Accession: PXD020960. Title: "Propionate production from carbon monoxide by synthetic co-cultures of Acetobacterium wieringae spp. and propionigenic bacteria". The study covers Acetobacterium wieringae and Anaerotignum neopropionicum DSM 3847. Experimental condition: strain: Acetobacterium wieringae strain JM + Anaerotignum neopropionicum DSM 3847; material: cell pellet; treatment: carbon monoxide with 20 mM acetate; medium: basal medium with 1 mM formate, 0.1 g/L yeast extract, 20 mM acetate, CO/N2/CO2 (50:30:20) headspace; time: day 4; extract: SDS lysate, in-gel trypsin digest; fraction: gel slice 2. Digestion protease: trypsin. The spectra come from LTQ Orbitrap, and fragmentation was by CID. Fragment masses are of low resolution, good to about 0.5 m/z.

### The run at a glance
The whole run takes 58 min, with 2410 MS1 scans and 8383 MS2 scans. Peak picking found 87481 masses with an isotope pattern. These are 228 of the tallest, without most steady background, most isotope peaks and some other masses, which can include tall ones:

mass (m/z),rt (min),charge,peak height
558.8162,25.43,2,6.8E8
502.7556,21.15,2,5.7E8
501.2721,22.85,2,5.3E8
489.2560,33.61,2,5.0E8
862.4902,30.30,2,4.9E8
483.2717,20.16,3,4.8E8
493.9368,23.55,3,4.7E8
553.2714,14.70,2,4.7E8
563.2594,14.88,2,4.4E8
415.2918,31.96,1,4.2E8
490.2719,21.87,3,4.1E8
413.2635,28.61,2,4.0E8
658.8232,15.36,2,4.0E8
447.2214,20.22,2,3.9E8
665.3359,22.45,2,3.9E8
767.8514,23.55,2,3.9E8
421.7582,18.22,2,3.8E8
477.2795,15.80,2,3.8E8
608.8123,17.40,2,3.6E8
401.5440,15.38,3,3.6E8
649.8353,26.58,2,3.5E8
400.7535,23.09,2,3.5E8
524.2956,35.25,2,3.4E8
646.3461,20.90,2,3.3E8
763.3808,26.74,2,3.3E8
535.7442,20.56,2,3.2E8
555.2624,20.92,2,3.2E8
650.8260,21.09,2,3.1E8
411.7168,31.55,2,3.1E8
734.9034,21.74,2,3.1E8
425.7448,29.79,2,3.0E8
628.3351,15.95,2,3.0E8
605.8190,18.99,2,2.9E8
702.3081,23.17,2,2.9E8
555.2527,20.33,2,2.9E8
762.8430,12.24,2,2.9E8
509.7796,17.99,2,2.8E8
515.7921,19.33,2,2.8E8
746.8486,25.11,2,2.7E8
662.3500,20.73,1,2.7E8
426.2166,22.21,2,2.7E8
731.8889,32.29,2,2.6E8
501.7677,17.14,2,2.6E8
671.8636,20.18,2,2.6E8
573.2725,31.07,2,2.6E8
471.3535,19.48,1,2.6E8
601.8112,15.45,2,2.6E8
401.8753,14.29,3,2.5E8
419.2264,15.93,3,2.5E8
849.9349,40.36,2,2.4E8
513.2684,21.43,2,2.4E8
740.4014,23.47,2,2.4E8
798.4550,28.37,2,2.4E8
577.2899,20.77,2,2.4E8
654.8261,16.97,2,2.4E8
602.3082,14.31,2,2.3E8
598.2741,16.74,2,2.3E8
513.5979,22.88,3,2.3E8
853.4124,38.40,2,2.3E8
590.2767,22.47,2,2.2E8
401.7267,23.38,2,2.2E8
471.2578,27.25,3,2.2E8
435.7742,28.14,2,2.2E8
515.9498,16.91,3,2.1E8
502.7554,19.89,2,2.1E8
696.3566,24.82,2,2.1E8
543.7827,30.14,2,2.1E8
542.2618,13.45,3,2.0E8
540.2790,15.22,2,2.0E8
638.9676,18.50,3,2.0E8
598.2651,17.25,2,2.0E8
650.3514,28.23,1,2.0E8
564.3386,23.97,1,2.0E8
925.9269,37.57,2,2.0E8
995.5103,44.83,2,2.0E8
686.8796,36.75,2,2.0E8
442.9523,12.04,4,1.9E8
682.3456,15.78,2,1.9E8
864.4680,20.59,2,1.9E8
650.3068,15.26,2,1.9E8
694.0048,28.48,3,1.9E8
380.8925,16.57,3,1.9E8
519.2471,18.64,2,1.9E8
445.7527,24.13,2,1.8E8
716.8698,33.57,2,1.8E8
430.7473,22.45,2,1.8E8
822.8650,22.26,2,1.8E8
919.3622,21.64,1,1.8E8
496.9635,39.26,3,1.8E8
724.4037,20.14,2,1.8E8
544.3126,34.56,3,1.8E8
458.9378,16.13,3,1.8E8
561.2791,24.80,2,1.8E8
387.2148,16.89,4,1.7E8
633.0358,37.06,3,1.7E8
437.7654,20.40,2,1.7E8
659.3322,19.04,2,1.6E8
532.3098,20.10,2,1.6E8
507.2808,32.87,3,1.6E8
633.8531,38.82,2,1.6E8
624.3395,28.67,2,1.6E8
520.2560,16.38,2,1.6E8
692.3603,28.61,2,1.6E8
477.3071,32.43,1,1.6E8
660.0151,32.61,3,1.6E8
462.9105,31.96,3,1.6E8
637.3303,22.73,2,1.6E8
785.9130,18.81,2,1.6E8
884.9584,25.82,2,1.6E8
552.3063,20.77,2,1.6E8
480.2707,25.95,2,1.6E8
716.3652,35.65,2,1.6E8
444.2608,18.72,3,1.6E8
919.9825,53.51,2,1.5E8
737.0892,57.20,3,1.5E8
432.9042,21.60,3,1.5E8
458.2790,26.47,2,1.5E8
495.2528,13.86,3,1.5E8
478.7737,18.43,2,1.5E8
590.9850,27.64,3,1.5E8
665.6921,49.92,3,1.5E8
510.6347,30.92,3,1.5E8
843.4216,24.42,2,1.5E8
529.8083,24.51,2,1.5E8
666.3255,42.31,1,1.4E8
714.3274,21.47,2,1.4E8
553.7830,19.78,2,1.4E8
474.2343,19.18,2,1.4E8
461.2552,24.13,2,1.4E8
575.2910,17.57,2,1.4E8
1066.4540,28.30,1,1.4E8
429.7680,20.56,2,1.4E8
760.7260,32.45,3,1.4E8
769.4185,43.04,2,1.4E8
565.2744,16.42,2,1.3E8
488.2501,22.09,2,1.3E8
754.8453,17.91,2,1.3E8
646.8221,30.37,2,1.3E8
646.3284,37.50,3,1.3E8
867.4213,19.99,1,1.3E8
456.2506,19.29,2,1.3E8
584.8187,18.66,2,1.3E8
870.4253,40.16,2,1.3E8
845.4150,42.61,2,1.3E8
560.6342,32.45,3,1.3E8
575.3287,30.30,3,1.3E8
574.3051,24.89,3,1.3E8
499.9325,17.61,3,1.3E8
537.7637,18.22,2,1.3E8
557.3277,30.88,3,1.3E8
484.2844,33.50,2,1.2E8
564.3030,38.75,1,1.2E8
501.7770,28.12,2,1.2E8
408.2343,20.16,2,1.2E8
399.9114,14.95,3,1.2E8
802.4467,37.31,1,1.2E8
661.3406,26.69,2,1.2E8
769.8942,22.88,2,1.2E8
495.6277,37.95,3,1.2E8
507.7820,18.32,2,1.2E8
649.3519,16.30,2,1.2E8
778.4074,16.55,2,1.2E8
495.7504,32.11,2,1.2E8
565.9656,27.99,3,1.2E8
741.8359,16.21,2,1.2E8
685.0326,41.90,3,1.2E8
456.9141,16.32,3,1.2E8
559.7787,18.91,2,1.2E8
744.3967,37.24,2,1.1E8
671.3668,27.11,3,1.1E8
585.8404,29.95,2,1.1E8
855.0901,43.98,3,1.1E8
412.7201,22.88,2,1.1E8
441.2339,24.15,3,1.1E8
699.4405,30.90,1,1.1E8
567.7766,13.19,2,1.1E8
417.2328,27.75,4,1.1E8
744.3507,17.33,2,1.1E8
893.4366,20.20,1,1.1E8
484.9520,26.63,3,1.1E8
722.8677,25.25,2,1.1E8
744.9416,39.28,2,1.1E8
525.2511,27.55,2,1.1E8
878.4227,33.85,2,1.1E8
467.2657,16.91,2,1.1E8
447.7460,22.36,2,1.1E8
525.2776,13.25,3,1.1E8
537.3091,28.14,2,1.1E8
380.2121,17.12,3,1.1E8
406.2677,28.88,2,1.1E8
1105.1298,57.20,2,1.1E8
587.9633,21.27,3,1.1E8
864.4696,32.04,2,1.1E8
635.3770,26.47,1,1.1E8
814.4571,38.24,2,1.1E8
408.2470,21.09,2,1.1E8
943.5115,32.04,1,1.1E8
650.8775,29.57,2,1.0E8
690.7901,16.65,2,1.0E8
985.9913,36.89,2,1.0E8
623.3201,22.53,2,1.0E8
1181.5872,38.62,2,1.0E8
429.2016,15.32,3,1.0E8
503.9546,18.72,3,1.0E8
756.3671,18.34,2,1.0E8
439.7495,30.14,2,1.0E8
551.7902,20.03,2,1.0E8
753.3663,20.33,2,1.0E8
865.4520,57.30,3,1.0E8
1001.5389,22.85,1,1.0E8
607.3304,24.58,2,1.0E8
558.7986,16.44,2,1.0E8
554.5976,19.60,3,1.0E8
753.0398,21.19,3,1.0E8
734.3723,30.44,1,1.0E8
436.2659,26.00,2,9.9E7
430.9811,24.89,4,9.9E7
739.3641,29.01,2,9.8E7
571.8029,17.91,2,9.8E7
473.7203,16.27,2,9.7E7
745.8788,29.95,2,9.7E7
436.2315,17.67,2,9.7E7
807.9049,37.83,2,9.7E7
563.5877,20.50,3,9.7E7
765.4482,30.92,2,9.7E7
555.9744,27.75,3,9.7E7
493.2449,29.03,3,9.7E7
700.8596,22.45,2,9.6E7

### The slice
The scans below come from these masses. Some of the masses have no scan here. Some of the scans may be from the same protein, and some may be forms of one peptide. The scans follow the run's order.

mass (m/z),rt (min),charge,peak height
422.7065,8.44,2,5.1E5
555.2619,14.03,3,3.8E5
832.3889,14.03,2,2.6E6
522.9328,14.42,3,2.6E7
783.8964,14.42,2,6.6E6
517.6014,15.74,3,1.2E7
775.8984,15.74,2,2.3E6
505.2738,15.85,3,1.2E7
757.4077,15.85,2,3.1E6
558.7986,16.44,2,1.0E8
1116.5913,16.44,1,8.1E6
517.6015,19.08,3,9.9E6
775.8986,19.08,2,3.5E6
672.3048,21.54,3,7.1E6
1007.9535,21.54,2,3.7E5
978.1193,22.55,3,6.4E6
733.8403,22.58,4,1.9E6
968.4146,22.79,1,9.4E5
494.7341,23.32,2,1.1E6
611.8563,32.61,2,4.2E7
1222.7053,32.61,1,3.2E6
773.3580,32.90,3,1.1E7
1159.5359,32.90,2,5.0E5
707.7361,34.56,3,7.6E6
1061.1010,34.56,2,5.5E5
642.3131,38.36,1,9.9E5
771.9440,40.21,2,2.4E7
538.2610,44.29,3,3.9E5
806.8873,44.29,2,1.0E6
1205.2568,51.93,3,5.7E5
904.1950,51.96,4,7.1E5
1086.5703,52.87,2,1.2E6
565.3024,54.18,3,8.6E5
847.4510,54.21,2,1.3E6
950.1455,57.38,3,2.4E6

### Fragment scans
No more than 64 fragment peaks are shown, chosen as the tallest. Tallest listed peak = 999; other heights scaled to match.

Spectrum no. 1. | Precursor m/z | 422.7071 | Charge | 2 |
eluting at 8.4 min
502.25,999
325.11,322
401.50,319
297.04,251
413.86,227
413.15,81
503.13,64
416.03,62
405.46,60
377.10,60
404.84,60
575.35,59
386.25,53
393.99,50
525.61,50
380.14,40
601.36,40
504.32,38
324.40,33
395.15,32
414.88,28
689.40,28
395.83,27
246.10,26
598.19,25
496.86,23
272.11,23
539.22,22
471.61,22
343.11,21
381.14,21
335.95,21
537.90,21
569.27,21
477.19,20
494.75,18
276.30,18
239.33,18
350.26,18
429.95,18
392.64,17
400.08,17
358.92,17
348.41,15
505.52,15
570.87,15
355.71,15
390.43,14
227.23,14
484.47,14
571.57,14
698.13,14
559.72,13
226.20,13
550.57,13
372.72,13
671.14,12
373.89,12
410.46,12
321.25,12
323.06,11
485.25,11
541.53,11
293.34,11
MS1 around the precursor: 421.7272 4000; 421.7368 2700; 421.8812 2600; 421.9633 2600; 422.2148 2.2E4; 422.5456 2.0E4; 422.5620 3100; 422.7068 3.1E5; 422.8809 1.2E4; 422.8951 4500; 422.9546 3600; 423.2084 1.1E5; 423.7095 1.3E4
Candidate sequences:
1. ENVPEEK | more likely than not, 75%
Protein: BMP family ABC transporter substrate-binding protein (ACWI_25320, A0A1F2PES9), if the peptide is right
Fragment matches: 325.11: b(3)-H2O | 343.11: b(3) | 413.86: parent-H2O++ | 502.25: y(4) | 503.13: y(4) isotope | 569.27: b(5) | 601.36: y(5)

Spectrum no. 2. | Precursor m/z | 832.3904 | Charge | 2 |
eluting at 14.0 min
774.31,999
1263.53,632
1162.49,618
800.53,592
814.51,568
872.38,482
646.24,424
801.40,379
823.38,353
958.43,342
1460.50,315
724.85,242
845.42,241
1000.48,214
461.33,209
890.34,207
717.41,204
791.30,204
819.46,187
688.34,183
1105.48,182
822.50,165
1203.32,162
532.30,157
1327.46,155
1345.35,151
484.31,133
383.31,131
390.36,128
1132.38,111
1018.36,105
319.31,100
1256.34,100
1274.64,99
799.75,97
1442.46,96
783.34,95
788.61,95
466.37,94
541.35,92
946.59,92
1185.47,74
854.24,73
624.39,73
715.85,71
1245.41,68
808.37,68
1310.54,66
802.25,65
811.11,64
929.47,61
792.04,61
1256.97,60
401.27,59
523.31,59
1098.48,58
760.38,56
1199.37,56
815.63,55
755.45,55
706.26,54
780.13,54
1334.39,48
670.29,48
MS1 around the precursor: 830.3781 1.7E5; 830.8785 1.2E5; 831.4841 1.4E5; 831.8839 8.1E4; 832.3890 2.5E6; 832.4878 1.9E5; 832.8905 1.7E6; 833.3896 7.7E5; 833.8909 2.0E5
Candidate sequences:
1. SGAGGATGM(+15.99)LAGANAAADGK | almost certain, 99%
Protein: Tripartite tricarboxylate transporter family receptor (CLNEO_14210, A0A136WG81, Anaerotignum neopropionicum)
Fragment matches: 401.27: b(6) | 461.33: y(5) | 532.30: y(6) | 646.24: y(7) | 688.34: b(9)-H2O | 706.26: b(9) | 715.85: y(17)-H2O++ | 717.41: y(8) | 724.85: y(17)++ | 760.38: y(18)++ | 774.31: y(9) | 791.30: a(10) | 823.38: parent-H2O++ | 845.42: y(10) | 872.38: b(11)-H2O | 890.34: b(11) | 929.47: b(12)-H2O | 958.43: y(11) | 1000.48: b(13)-H2O | 1018.36: b(13) | 1105.48: y(12) | 1132.38: b(14) | 1162.49: y(13) | 1185.47: b(15)-H2O | 1245.41: y(14)-H2O | 1263.53: y(14) | 1274.64: b(16) | 1327.46: b(17)-H2O | 1460.50: b(18)

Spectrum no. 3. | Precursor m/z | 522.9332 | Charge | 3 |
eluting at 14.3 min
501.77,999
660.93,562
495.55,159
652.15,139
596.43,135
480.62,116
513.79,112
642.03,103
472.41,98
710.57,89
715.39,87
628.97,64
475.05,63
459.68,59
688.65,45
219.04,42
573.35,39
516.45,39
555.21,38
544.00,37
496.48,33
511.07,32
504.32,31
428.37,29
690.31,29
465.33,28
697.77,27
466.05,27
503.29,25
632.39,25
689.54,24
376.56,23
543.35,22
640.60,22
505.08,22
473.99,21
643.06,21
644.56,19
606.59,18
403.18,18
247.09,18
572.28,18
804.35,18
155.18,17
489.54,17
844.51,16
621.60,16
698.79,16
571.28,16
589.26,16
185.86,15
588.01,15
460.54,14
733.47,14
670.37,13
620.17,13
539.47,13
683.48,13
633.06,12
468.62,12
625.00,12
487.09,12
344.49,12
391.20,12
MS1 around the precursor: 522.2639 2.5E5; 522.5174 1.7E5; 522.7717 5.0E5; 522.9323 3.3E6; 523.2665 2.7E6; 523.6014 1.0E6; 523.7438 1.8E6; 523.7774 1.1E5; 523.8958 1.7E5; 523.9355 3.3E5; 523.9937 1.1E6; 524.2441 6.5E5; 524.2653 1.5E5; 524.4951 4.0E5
Candidate sequences:
1. M(+15.99)VENM(+15.99)GGKVETIVK | almost certain, 99%
Protein: BMP family ABC transporter substrate-binding protein (ACWI_25320, A0A1F2PES9)
Fragment matches: 219.04: a(2) | 466.05: y(9)++ | 480.62: b(9)-H2O++ | 596.43: y(11)++ | 660.93: y(12)++ | 710.57: y(13)++

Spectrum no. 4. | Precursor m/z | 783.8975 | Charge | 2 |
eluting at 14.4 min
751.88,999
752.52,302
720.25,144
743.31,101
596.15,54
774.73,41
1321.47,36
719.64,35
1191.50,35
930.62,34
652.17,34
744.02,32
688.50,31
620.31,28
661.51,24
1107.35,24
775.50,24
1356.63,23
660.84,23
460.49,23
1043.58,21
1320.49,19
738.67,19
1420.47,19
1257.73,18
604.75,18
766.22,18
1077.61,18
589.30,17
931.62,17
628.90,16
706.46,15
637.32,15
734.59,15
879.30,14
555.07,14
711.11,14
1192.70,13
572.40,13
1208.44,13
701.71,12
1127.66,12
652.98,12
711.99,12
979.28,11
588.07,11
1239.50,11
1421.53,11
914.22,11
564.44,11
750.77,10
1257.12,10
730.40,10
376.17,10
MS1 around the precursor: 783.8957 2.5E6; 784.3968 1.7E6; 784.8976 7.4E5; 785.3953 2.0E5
Candidate sequences:
1. M(+15.99)VENM(+15.99)GGKVETIVK | almost certain, 99%
Protein: BMP family ABC transporter substrate-binding protein (ACWI_25320, A0A1F2PES9)
Fragment matches: 620.31: b(5)-NH3 | 660.84: y(12)++ | 688.50: y(6) | 774.73: parent-H2O++ | 930.62: y(9) | 931.62: y(9) isotope | 1107.35: b(10) | 1321.47: b(12)

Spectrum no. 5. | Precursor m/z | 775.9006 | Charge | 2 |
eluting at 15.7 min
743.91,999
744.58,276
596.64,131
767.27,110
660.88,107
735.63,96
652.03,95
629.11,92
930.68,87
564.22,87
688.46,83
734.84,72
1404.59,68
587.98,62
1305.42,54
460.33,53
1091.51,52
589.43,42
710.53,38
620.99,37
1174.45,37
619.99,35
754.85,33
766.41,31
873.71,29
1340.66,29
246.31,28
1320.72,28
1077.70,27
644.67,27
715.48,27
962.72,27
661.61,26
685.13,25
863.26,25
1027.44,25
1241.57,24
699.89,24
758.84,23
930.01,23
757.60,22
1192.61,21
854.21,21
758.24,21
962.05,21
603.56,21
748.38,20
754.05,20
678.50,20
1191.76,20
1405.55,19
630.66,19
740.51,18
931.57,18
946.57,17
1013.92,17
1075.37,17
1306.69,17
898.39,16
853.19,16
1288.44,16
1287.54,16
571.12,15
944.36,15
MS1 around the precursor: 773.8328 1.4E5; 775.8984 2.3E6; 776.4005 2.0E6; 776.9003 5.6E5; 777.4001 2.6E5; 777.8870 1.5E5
Against scan 3, this peptide measures about 15.99 Da lighter. Recurring here: that scan's y(11)++, y(12)++ and y(13)++.
Candidate sequences:
1. MVENM(+15.99)GGKVETIVK | almost certain, 99%
Protein: BMP family ABC transporter substrate-binding protein (ACWI_25320, A0A1F2PES9)
Fragment matches: 246.31: y(2) | 460.33: y(4) | 589.43: y(5) | 596.64: y(11)++ | 652.03: y(12)-H2O++ | 660.88: y(12)++ | 688.46: y(6) | 710.53: y(13)++ | 863.26: b(8) | 873.71: y(8) | 930.68: y(9) | 931.57: y(9) isotope | 1077.70: y(10) | 1091.51: b(10) | 1174.45: b(11)-H2O | 1192.61: b(11) | 1320.72: y(12) | 1404.59: b(13) | 1405.55: b(13) isotope

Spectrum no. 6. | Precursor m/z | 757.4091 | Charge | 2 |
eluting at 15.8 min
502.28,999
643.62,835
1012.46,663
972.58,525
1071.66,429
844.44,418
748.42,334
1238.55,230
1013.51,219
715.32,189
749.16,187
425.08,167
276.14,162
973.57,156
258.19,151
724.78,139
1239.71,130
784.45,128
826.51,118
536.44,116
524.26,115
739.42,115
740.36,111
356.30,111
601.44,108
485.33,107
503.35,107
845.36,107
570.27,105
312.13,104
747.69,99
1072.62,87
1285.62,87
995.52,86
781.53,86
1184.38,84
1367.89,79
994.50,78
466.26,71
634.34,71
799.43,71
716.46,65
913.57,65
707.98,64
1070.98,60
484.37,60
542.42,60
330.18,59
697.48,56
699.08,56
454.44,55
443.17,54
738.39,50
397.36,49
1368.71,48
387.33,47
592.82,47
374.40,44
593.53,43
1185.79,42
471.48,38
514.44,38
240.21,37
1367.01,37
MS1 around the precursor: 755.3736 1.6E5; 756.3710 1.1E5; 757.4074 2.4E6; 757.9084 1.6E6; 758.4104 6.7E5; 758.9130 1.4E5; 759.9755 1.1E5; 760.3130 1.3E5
Candidate sequences:
1. VETIVKENVPEEK | almost certain, 99%
Protein: BMP family ABC transporter substrate-binding protein (ACWI_25320, A0A1F2PES9)
Fragment matches: 258.19: y(2)-H2O | 276.14: y(2) | 312.13: b(3)-H2O | 330.18: b(3) | 387.33: y(3)-H2O | 425.08: b(4)-H2O | 443.17: b(4) | 484.37: y(4)-H2O | 485.33: y(4)-NH3 | 502.28: y(4) | 503.35: y(4) isotope | 514.44: a(5) | 524.26: b(5)-H2O | 536.44: y(9)++ | 542.42: b(5) | 592.82: y(10)++ | 601.44: y(5) | 643.62: y(11)++ | 697.48: y(6)-H2O | 707.98: y(12)++ | 715.32: y(6) | 716.46: y(6) isotope | 748.42: parent-H2O++ | 781.53: b(7)-H2O | 799.43: b(7) | 826.51: y(7)-H2O | 844.44: y(7) | 845.36: y(7) isotope | 913.57: b(8) | 972.58: y(8) | 973.57: y(8) isotope | 994.50: b(9)-H2O | 995.52: b(9)-NH3 | 1012.46: b(9) | 1013.51: b(9) isotope | 1071.66: y(9) | 1072.62: y(9) isotope | 1238.55: b(11) | 1239.71: b(11) isotope | 1285.62: y(11) | 1367.89: b(12) | 1368.71: b(12) isotope

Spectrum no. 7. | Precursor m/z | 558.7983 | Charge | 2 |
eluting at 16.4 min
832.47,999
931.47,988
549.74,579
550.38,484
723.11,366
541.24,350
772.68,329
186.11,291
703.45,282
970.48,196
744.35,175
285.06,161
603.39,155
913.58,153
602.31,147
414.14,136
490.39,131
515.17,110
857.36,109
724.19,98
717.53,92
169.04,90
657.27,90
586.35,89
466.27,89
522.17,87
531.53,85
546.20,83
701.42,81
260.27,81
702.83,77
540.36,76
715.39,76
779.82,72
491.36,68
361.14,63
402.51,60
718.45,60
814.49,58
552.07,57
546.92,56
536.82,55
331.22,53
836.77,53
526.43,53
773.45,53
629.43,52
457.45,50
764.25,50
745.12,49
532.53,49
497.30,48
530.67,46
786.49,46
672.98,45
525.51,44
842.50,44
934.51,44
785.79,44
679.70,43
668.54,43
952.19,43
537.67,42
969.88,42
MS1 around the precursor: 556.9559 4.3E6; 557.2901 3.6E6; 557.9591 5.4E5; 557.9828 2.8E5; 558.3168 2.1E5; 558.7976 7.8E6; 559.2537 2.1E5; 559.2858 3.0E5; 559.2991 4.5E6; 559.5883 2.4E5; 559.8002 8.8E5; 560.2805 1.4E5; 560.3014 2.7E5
Candidate sequences:
1. GQVETAEAAIK | almost certain, 99%
Protein: BMP family ABC transporter substrate-binding protein (ACWI_25320, A0A1F2PES9)
Fragment matches: 169.04: b(2)-NH3 | 186.11: b(2) | 260.27: y(2) | 285.06: b(3) | 331.22: y(3) | 414.14: b(4) | 466.27: y(9)++ | 497.30: b(5)-H2O | 515.17: b(5) | 549.74: parent-H2O++ | 586.35: b(6) | 602.31: y(6) | 703.45: y(7) | 715.39: b(7) | 814.49: y(8)-H2O | 832.47: y(8) | 857.36: b(9) | 931.47: y(9) | 970.48: b(10)

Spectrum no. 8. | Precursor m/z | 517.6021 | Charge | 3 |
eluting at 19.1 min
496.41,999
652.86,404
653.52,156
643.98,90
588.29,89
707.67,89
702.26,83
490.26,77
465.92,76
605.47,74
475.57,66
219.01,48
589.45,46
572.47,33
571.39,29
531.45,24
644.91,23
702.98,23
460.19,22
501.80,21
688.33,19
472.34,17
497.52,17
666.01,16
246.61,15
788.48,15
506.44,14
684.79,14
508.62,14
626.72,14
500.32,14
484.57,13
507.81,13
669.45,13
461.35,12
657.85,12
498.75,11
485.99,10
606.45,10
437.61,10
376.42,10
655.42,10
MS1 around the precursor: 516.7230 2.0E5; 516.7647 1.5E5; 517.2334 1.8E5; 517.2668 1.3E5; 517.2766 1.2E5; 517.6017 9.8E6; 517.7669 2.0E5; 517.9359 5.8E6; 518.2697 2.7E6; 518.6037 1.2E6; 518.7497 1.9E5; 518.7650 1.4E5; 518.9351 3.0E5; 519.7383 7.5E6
Relative to scan 3, this peptide measures about 15.99 Da lighter. The peaks in common include scan 3's y(9)++. Shifted by that mass, divided by the ion's charge: that scan's y(12)++ to 652.86, y(13)++ to 702.26.
Candidate sequences:
1. M(+15.99)VENMGGKVETIVK | almost certain, 99%
Protein: BMP family ABC transporter substrate-binding protein (ACWI_25320, A0A1F2PES9)
Fragment matches: 460.19: y(4) | 465.92: y(9)++ | 490.26: b(4) | 531.45: y(10)++ | 571.39: y(5)-H2O | 572.47: y(5)-NH3 | 643.98: y(12)-H2O++ | 652.86: y(12)++ | 653.52: b(12)++ | 702.26: y(13)++

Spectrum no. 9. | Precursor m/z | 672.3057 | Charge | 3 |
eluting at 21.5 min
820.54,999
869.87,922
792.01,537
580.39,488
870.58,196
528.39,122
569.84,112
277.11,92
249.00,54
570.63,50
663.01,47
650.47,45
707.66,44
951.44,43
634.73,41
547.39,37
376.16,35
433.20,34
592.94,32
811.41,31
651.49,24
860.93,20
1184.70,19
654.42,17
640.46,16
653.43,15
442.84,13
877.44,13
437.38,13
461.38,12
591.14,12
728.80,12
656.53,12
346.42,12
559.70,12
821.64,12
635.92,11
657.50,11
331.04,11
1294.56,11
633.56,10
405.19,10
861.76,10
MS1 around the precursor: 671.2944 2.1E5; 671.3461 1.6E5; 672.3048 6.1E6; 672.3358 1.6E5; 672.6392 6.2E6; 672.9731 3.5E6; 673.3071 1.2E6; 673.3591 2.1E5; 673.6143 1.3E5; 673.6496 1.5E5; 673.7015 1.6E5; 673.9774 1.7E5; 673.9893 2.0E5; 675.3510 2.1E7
Candidate sequences:
1. IYVGPADDGGWSQAHDNGR | almost certain, 99%
Protein: BMP family ABC transporter substrate-binding protein (ACWI_25320, A0A1F2PES9)
Fragment matches: 249.00: a(2) | 277.11: b(2) | 376.16: b(3) | 433.20: b(4) | 528.39: y(15)+++ | 547.39: y(16)+++ | 580.39: y(17)+++ | 592.94: y(11)++ | 634.73: y(18)+++ | 650.47: y(12)++ | 707.66: y(13)++ | 792.01: y(15)++ | 811.41: y(16)-H2O++ | 820.54: y(16)++ | 869.87: y(17)++ | 951.44: y(18)++

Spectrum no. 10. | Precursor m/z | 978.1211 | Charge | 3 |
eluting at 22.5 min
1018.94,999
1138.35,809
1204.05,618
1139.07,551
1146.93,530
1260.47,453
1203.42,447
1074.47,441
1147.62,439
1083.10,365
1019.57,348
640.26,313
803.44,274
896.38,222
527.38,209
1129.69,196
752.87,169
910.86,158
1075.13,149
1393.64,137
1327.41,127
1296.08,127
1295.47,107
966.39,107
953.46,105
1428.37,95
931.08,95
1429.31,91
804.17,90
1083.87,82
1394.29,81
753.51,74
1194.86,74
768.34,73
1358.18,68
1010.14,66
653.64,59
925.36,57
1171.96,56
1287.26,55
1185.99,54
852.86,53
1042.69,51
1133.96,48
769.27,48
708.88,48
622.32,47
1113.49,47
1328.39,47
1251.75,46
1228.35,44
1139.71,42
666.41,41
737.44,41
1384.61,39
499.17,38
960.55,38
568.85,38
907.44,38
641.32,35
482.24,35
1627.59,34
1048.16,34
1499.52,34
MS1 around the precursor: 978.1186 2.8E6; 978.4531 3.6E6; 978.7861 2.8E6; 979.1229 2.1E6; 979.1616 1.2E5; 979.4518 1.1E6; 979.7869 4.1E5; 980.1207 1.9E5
Candidate sequences:
1. AAAEALIQQGC(+57.02)DVTAQHQDSTATM(+15.99)EAAK | almost certain, 99%
Protein: BMP family ABC transporter substrate-binding protein (ACWI_25320, A0A1F2PES9)
Fragment matches: 499.17: a(6) | 527.38: b(6) | 622.32: b(7)-H2O | 640.26: b(7) | 641.32: b(7) isotope | 752.87: y(14)++ | 768.34: b(8) | 803.44: y(15)++ | 852.86: y(16)++ | 896.38: b(9) | 910.86: y(17)++ | 925.36: y(9) | 931.08: y(26)+++ | 953.46: b(10) | 1018.94: y(19)++ | 1048.16: b(20)++ | 1083.10: y(20)++ | 1113.49: b(11) | 1133.96: b(22)++ | 1146.93: y(21)++ | 1203.42: y(22)++ | 1228.35: b(12) | 1260.47: y(23)++ | 1296.08: y(24)++ | 1327.41: b(13) | 1328.39: b(13) isotope | 1358.18: b(26)++ | 1384.61: b(27)-H2O++ | 1393.64: b(27)++ | 1499.52: b(15) | 1627.59: b(16)

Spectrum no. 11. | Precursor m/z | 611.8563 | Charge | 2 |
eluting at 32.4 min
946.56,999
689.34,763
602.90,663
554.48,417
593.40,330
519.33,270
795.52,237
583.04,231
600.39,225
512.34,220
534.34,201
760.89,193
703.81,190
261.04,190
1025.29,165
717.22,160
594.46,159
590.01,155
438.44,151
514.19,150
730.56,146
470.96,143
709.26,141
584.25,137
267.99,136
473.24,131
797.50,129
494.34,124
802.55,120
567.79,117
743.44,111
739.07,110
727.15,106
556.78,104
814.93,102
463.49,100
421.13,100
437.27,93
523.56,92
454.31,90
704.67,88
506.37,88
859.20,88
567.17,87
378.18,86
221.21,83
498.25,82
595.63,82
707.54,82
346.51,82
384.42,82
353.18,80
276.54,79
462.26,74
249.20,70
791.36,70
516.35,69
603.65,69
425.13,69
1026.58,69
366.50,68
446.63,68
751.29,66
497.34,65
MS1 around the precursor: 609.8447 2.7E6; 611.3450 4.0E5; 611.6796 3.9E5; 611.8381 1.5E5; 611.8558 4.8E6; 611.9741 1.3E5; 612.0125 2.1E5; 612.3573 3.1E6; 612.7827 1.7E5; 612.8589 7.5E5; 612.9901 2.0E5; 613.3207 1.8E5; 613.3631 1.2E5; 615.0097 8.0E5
Candidate sequences:
1. YLSGIVAGLTTK | almost certain, 99%
Protein: BMP family ABC transporter substrate-binding protein (ACWI_25320, A0A1F2PES9)
Fragment matches: 249.20: a(2) | 421.13: b(4) | 462.26: y(4) | 506.37: a(5) | 516.35: b(5)-H2O | 519.33: y(5) | 534.34: b(5) | 602.90: parent-H2O++ | 689.34: y(7) | 743.44: b(8)-H2O | 802.55: y(8) | 946.56: y(10)

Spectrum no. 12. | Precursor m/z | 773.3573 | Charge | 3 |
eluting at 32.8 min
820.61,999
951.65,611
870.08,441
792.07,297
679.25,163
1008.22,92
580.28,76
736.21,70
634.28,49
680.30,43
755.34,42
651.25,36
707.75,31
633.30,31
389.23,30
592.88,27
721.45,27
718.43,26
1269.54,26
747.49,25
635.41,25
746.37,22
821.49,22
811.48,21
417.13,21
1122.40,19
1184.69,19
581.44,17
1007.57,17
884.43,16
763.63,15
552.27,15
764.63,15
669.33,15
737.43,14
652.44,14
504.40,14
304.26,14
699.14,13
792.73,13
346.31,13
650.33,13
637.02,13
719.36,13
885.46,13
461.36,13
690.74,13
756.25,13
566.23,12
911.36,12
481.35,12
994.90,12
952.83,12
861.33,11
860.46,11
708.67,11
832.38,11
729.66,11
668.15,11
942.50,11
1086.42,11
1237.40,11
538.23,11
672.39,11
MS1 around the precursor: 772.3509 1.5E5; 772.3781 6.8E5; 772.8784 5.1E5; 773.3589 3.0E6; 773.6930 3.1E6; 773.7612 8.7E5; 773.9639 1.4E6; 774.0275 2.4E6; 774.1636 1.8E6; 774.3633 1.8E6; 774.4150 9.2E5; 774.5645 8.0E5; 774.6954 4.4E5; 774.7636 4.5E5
Compared with scan 9, the neutral mass is about 303.15 Da heavier. Recurring here: scan 9's y(11)++, y(13)++, y(15)++, y(16)++, y(17)++ and y(18)++. Shifted by that mass: scan 9's b(3) to 679.25 (b(6) here), b(4) to 736.21 (b(7) here).
Candidate sequences:
1. VGFIYVGPADDGGWSQAHDNGR | almost certain, 99%
Protein: BMP family ABC transporter substrate-binding protein (ACWI_25320, A0A1F2PES9)
Fragment matches: 389.23: a(4) | 417.13: b(4) | 592.88: y(11)++ | 679.25: b(6) | 680.30: b(6) isotope | 707.75: y(13)++ | 721.45: y(20)+++ | 736.21: b(7) | 792.07: y(15)++ | 811.48: y(16)-H2O++ | 820.61: y(16)++ | 870.08: y(17)++ | 951.65: y(18)++ | 1008.22: y(19)++

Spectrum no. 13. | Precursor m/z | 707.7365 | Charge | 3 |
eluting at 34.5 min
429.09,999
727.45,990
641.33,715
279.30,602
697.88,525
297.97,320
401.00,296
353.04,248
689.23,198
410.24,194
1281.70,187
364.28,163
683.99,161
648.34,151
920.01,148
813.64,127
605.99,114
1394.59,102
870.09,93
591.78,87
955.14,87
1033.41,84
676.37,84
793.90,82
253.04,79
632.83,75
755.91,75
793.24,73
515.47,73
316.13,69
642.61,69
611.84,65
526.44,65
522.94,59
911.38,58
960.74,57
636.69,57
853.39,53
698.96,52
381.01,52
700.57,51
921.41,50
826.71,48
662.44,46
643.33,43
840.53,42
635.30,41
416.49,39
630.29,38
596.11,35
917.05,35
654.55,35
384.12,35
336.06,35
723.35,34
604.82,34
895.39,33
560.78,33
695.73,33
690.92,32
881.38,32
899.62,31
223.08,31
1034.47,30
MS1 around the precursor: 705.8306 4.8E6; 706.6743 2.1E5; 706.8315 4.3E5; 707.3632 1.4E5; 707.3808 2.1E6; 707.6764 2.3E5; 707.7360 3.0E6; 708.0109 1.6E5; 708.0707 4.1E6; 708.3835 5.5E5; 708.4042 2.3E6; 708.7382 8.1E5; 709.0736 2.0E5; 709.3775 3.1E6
Candidate sequences:
1. VLAVLSDNRLEAIPDVPTAK | highly likely, 90%
Protein: Tripartite tricarboxylate transporter family receptor (CLNEO_14210, A0A136WG81, Anaerotignum neopropionicum)
Fragment matches: 364.28: y(7)++ | 515.47: y(5) | 605.99: b(11)++ | 630.29: y(6) | 641.33: b(12)++ | 689.23: b(13)-H2O++ or b(13)-NH3++ | 697.88: b(13)++ | 727.45: y(7) | 813.64: y(15)++ | 840.53: y(8) | 853.39: b(16)++ | 870.09: y(16)++ | 911.38: y(9) | 955.14: y(18)++ | 1281.70: b(12) | 1394.59: b(13)

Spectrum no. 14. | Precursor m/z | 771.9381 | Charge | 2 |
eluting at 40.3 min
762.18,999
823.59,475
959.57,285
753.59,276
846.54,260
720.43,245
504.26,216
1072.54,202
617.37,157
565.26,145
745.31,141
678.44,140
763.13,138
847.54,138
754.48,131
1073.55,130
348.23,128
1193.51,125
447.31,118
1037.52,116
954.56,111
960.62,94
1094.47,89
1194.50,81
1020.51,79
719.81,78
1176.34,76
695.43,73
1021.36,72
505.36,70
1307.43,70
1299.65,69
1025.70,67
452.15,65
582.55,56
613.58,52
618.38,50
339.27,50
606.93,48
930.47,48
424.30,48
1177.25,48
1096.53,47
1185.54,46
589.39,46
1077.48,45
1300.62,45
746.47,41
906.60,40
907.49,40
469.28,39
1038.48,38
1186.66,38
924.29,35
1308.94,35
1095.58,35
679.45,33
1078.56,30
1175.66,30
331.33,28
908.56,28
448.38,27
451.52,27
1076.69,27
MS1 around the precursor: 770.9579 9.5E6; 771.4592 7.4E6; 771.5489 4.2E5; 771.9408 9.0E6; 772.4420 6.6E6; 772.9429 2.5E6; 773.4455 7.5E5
Candidate sequences:
1. IAYVAAMPIPEVIR | almost certain, 99%
Protein: BMP family ABC transporter substrate-binding protein (ACWI_25320, A0A1F2PES9)
Fragment matches: 348.23: b(3) | 447.31: b(4) | 448.38: b(4) isotope | 589.39: b(6) | 720.43: b(7) | 823.59: y(7) | 930.47: b(9) | 954.56: y(8) | 1025.70: y(9)

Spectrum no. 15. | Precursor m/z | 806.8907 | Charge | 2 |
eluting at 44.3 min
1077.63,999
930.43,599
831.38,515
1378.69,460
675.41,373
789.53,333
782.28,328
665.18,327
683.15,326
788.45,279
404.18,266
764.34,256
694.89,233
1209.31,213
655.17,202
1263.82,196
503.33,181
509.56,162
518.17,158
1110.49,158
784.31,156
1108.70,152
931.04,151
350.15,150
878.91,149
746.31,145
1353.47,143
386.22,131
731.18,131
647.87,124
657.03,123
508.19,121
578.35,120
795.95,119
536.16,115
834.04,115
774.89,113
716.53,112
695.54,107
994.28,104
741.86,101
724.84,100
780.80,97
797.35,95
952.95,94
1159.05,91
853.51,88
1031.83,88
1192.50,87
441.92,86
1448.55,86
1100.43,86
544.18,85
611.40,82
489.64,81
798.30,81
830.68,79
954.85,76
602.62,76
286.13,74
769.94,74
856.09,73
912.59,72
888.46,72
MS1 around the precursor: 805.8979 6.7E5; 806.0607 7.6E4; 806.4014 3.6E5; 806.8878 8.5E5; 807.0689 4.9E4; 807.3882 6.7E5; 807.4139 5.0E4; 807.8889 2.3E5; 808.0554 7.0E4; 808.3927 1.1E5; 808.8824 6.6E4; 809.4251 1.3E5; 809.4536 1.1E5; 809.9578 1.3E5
Candidate sequences:
1. SM(+15.99)DWFVDNVVGSLK | almost certain, 99%
Protein: BMP family ABC transporter substrate-binding protein (ACWI_25320, A0A1F2PES9)
Fragment matches: 350.15: b(3) | 386.22: y(4)-H2O | 404.18: y(4) | 503.33: y(5) | 508.19: a(4) | 518.17: b(4)-H2O | 536.16: b(4) | 602.62: y(6) | 655.17: a(5) | 665.18: b(5)-H2O | 683.15: b(5) | 716.53: y(7) | 764.34: b(6)-H2O | 782.28: b(6) | 831.38: y(8) | 912.59: y(9)-H2O | 930.43: y(9) | 994.28: b(8)-NH3 | 1077.63: y(10) | 1110.49: b(9) | 1192.50: b(10)-NH3 | 1209.31: b(10) | 1263.82: y(11) | 1353.47: b(12) | 1378.69: y(12) | 1448.55: b(13)-H2O

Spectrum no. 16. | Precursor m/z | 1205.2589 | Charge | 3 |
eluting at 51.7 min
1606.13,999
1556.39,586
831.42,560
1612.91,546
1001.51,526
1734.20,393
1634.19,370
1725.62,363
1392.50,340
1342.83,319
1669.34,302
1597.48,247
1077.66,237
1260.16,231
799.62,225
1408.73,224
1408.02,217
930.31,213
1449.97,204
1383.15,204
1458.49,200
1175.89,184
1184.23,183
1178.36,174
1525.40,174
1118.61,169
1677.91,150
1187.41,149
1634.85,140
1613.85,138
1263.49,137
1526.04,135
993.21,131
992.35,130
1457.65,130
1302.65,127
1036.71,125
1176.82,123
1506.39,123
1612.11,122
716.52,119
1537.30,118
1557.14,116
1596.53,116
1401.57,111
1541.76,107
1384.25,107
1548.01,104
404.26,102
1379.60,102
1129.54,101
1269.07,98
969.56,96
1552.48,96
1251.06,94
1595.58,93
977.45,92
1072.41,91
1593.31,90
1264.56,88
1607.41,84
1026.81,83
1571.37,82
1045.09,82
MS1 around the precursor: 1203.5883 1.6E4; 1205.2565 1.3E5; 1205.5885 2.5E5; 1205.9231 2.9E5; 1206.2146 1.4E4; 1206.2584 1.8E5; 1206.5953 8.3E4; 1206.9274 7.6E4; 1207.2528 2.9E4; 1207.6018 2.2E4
Relative to scan 15, this peptide measures about 2000.99 Da heavier. The peaks in common include scan 15's y(4), y(7), y(8), y(9) and y(11).
Candidate sequences:
1. DQTGAVKVPAGTSM(+15.99)TDEALLSM(+15.99)DWFVDNVVGSLK | almost certain, 99%
Protein: BMP family ABC transporter substrate-binding protein (ACWI_25320, A0A1F2PES9)
Fragment matches: 404.26: y(4) | 716.52: y(7) | 831.42: y(8) | 930.31: y(9) | 1001.51: b(20)++ | 1045.09: b(21)++ | 1077.66: y(10) or y(19)++ | 1118.61: b(22)++ | 1175.89: b(23)++ | 1260.16: b(24)-H2O++ | 1263.49: y(11) | 1264.56: y(11) isotope | 1269.07: b(24)++ | 1342.83: b(25)++ | 1383.15: b(26)-H2O++ | 1392.50: b(26)++ | 1408.02: y(26)++ | 1449.97: b(27)++ | 1457.65: y(27)++ | 1556.39: b(29)++ | 1571.37: y(29)++ | 1606.13: b(30)++ | 1612.91: y(14) | 1613.85: y(14) isotope | 1634.19: b(31)++ | 1677.91: b(32)++ | 1725.62: y(15) | 1734.20: b(33)++

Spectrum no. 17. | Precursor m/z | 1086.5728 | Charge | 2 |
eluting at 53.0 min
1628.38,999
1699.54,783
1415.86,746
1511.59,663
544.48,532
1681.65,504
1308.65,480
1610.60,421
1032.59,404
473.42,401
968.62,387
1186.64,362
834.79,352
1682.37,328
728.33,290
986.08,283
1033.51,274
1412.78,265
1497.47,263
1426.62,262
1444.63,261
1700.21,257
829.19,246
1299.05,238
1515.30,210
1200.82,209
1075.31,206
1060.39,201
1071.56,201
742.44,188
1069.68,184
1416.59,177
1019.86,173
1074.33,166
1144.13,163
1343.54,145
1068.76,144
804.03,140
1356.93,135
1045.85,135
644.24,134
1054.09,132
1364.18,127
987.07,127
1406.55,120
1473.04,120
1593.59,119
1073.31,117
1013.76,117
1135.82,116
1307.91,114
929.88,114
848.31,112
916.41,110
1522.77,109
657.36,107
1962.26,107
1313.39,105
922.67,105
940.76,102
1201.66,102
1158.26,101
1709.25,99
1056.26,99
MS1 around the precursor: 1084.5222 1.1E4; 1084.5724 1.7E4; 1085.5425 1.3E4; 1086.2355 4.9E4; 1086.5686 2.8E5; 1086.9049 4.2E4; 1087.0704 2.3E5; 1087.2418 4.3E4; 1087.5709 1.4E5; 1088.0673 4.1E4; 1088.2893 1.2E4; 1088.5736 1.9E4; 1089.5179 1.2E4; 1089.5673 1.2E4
Candidate sequences:
1. GGM(+15.99)NDGIVLLDELTALAPGTAK | highly likely, 90%
Protein: BMP family ABC transporter substrate-binding protein (ACWI_25320, A0A1F2PES9)
Fragment matches: 473.42: y(5) | 544.48: y(6) | 644.24: b(7)-NH3 | 657.36: y(7) | 728.33: y(8) | 829.19: y(9) | 1071.56: y(11) | 1186.64: y(12) | 1343.54: b(13) | 1412.78: y(14) | 1416.59: a(14) | 1426.62: b(14)-H2O | 1444.63: b(14) | 1511.59: y(15) | 1610.60: b(16)-H2O | 1681.65: y(17) | 1699.54: b(17)

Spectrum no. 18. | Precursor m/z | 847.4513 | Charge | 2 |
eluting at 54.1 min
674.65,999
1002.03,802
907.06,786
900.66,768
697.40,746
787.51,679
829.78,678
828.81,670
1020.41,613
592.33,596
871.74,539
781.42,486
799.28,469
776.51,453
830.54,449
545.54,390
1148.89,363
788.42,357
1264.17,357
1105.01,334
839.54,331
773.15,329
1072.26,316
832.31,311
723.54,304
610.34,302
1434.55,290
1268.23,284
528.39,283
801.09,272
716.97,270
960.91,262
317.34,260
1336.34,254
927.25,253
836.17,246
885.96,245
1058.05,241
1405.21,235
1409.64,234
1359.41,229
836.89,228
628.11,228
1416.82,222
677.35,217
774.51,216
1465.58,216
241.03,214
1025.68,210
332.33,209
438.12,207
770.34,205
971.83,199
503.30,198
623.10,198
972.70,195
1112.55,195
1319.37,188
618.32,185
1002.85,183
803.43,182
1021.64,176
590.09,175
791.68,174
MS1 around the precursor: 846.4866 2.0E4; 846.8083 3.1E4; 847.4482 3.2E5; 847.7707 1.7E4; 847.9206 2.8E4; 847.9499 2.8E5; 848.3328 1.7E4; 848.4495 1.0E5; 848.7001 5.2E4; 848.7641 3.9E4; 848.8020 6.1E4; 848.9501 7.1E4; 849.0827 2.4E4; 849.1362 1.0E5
Candidate sequences:
1. DLETYTALIEDLGLK | almost certain, 99%
Protein: Tripartite tricarboxylate transporter family receptor (CLNEO_14210, A0A136WG81, Anaerotignum neopropionicum)
Fragment matches: 317.34: y(3) | 545.54: y(5) | 618.32: y(11)++ | 674.65: y(6) | 723.54: b(6) | 787.51: y(7) | 788.42: y(7) isotope | 900.66: y(8) | 971.83: y(9) | 1020.41: b(9) | 1416.82: b(13)-H2O | 1434.55: b(13) | 1465.58: y(13)

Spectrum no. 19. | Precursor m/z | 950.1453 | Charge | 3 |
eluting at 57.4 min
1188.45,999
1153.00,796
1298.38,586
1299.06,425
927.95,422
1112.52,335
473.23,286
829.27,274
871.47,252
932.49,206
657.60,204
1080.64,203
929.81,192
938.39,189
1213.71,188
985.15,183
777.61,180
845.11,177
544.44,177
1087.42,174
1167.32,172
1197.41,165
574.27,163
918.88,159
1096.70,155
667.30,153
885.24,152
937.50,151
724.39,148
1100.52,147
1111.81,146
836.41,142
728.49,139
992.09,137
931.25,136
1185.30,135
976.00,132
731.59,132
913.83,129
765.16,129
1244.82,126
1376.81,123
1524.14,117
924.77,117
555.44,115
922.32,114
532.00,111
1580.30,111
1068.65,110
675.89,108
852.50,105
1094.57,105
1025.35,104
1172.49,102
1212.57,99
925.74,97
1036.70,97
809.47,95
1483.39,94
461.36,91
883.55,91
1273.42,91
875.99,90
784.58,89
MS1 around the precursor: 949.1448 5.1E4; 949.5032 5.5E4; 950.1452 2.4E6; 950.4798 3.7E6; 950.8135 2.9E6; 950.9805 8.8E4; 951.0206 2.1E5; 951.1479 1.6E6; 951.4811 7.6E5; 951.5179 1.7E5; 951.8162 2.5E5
Against scan 17, this peptide measures about 676.28 Da heavier. Shared peaks include that scan's y(5), y(6), y(8) and y(9).
Candidate sequences:
1. SQQYWGGMNDGIVLLDELTALAPGTAK | highly likely, 90%
Protein: BMP family ABC transporter substrate-binding protein (ACWI_25320, A0A1F2PES9)
Fragment matches: 473.23: y(5) | 544.44: y(6) | 728.49: y(8) | 829.27: y(9) | 938.39: b(8) | 1096.70: b(20)++ | 1153.00: b(21)++ | 1167.32: b(10) | 1188.45: b(22)++

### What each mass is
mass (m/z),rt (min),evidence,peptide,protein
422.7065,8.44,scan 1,ENVPEEK (uncertain),"BMP family ABC transporter substrate-binding protein (A0A1F2PES9), if the peptide is right"
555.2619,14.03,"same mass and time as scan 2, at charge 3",SGAGGATGM(+15.99)LAGANAAADGK,Tripartite tricarboxylate transporter family receptor (A0A136WG81)
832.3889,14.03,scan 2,SGAGGATGM(+15.99)LAGANAAADGK,Tripartite tricarboxylate transporter family receptor (A0A136WG81)
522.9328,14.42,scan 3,M(+15.99)VENM(+15.99)GGKVETIVK,BMP family ABC transporter substrate-binding protein (A0A1F2PES9)
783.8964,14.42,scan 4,M(+15.99)VENM(+15.99)GGKVETIVK,BMP family ABC transporter substrate-binding protein (A0A1F2PES9)
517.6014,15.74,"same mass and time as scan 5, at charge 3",MVENM(+15.99)GGKVETIVK,BMP family ABC transporter substrate-binding protein (A0A1F2PES9)
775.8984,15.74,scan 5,MVENM(+15.99)GGKVETIVK,BMP family ABC transporter substrate-binding protein (A0A1F2PES9)
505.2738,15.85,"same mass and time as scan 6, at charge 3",VETIVKENVPEEK,BMP family ABC transporter substrate-binding protein (A0A1F2PES9)
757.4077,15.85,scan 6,VETIVKENVPEEK,BMP family ABC transporter substrate-binding protein (A0A1F2PES9)
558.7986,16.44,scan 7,GQVETAEAAIK,BMP family ABC transporter substrate-binding protein (A0A1F2PES9)
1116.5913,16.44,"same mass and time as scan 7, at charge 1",GQVETAEAAIK,BMP family ABC transporter substrate-binding protein (A0A1F2PES9)
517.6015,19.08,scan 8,M(+15.99)VENMGGKVETIVK,BMP family ABC transporter substrate-binding protein (A0A1F2PES9)
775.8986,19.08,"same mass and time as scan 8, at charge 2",M(+15.99)VENMGGKVETIVK,BMP family ABC transporter substrate-binding protein (A0A1F2PES9)
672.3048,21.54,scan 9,IYVGPADDGGWSQAHDNGR,BMP family ABC transporter substrate-binding protein (A0A1F2PES9)
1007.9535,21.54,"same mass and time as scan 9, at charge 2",IYVGPADDGGWSQAHDNGR,BMP family ABC transporter substrate-binding protein (A0A1F2PES9)
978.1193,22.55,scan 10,AAAEALIQQGC(+57.02)DVTAQHQDSTATM(+15.99)EAAK,BMP family ABC transporter substrate-binding protein (A0A1F2PES9)
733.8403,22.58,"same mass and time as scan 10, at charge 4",AAAEALIQQGC(+57.02)DVTAQHQDSTATM(+15.99)EAAK,BMP family ABC transporter substrate-binding protein (A0A1F2PES9)
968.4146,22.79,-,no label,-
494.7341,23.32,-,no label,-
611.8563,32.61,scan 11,YLSGIVAGLTTK,BMP family ABC transporter substrate-binding protein (A0A1F2PES9)
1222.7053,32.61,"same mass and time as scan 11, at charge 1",YLSGIVAGLTTK,BMP family ABC transporter substrate-binding protein (A0A1F2PES9)
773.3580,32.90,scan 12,VGFIYVGPADDGGWSQAHDNGR,BMP family ABC transporter substrate-binding protein (A0A1F2PES9)
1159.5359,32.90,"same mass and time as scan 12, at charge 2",VGFIYVGPADDGGWSQAHDNGR,BMP family ABC transporter substrate-binding protein (A0A1F2PES9)
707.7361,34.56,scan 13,VLAVLSDNRLEAIPDVPTAK,Tripartite tricarboxylate transporter family receptor (A0A136WG81)
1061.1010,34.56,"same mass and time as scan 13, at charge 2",VLAVLSDNRLEAIPDVPTAK,Tripartite tricarboxylate transporter family receptor (A0A136WG81)
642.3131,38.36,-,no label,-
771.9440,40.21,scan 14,IAYVAAMPIPEVIR,BMP family ABC transporter substrate-binding protein (A0A1F2PES9)
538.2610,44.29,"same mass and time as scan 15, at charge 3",SM(+15.99)DWFVDNVVGSLK,BMP family ABC transporter substrate-binding protein (A0A1F2PES9)
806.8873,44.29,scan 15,SM(+15.99)DWFVDNVVGSLK,BMP family ABC transporter substrate-binding protein (A0A1F2PES9)
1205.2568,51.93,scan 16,DQTGAVKVPAGTSM(+15.99)TDEALLSM(+15.99)DWFVDNVVGSLK,BMP family ABC transporter substrate-binding protein (A0A1F2PES9)
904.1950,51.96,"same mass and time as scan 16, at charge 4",DQTGAVKVPAGTSM(+15.99)TDEALLSM(+15.99)DWFVDNVVGSLK,BMP family ABC transporter substrate-binding protein (A0A1F2PES9)
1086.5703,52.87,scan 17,GGM(+15.99)NDGIVLLDELTALAPGTAK,BMP family ABC transporter substrate-binding protein (A0A1F2PES9)
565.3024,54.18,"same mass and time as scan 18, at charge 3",DLETYTALIEDLGLK,Tripartite tricarboxylate transporter family receptor (A0A136WG81)
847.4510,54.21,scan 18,DLETYTALIEDLGLK,Tripartite tricarboxylate transporter family receptor (A0A136WG81)
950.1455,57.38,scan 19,SQQYWGGMNDGIVLLDELTALAPGTAK,BMP family ABC transporter substrate-binding protein (A0A1F2PES9)

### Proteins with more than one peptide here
- Scans 2, 13 and 18: 3 peptides of Tripartite tricarboxylate transporter family receptor (CLNEO_14210, A0A136WG81, Anaerotignum neopropionicum). These scans cover residues 86-105, 235-254 and 321-335 of its 337 residues.
- Scans 3, 4, 5, 6, 7, 8, 9, 10, 11, 12, 14, 15, 16, 17 and 19: 12 peptides of BMP family ABC transporter substrate-binding protein (ACWI_25320, A0A1F2PES9). These scans cover residues 36-57, 60-80, 145-156, 160-173, 207-234, 281-318 and 331-364 of its 364 residues. Scan 1 may belong here too.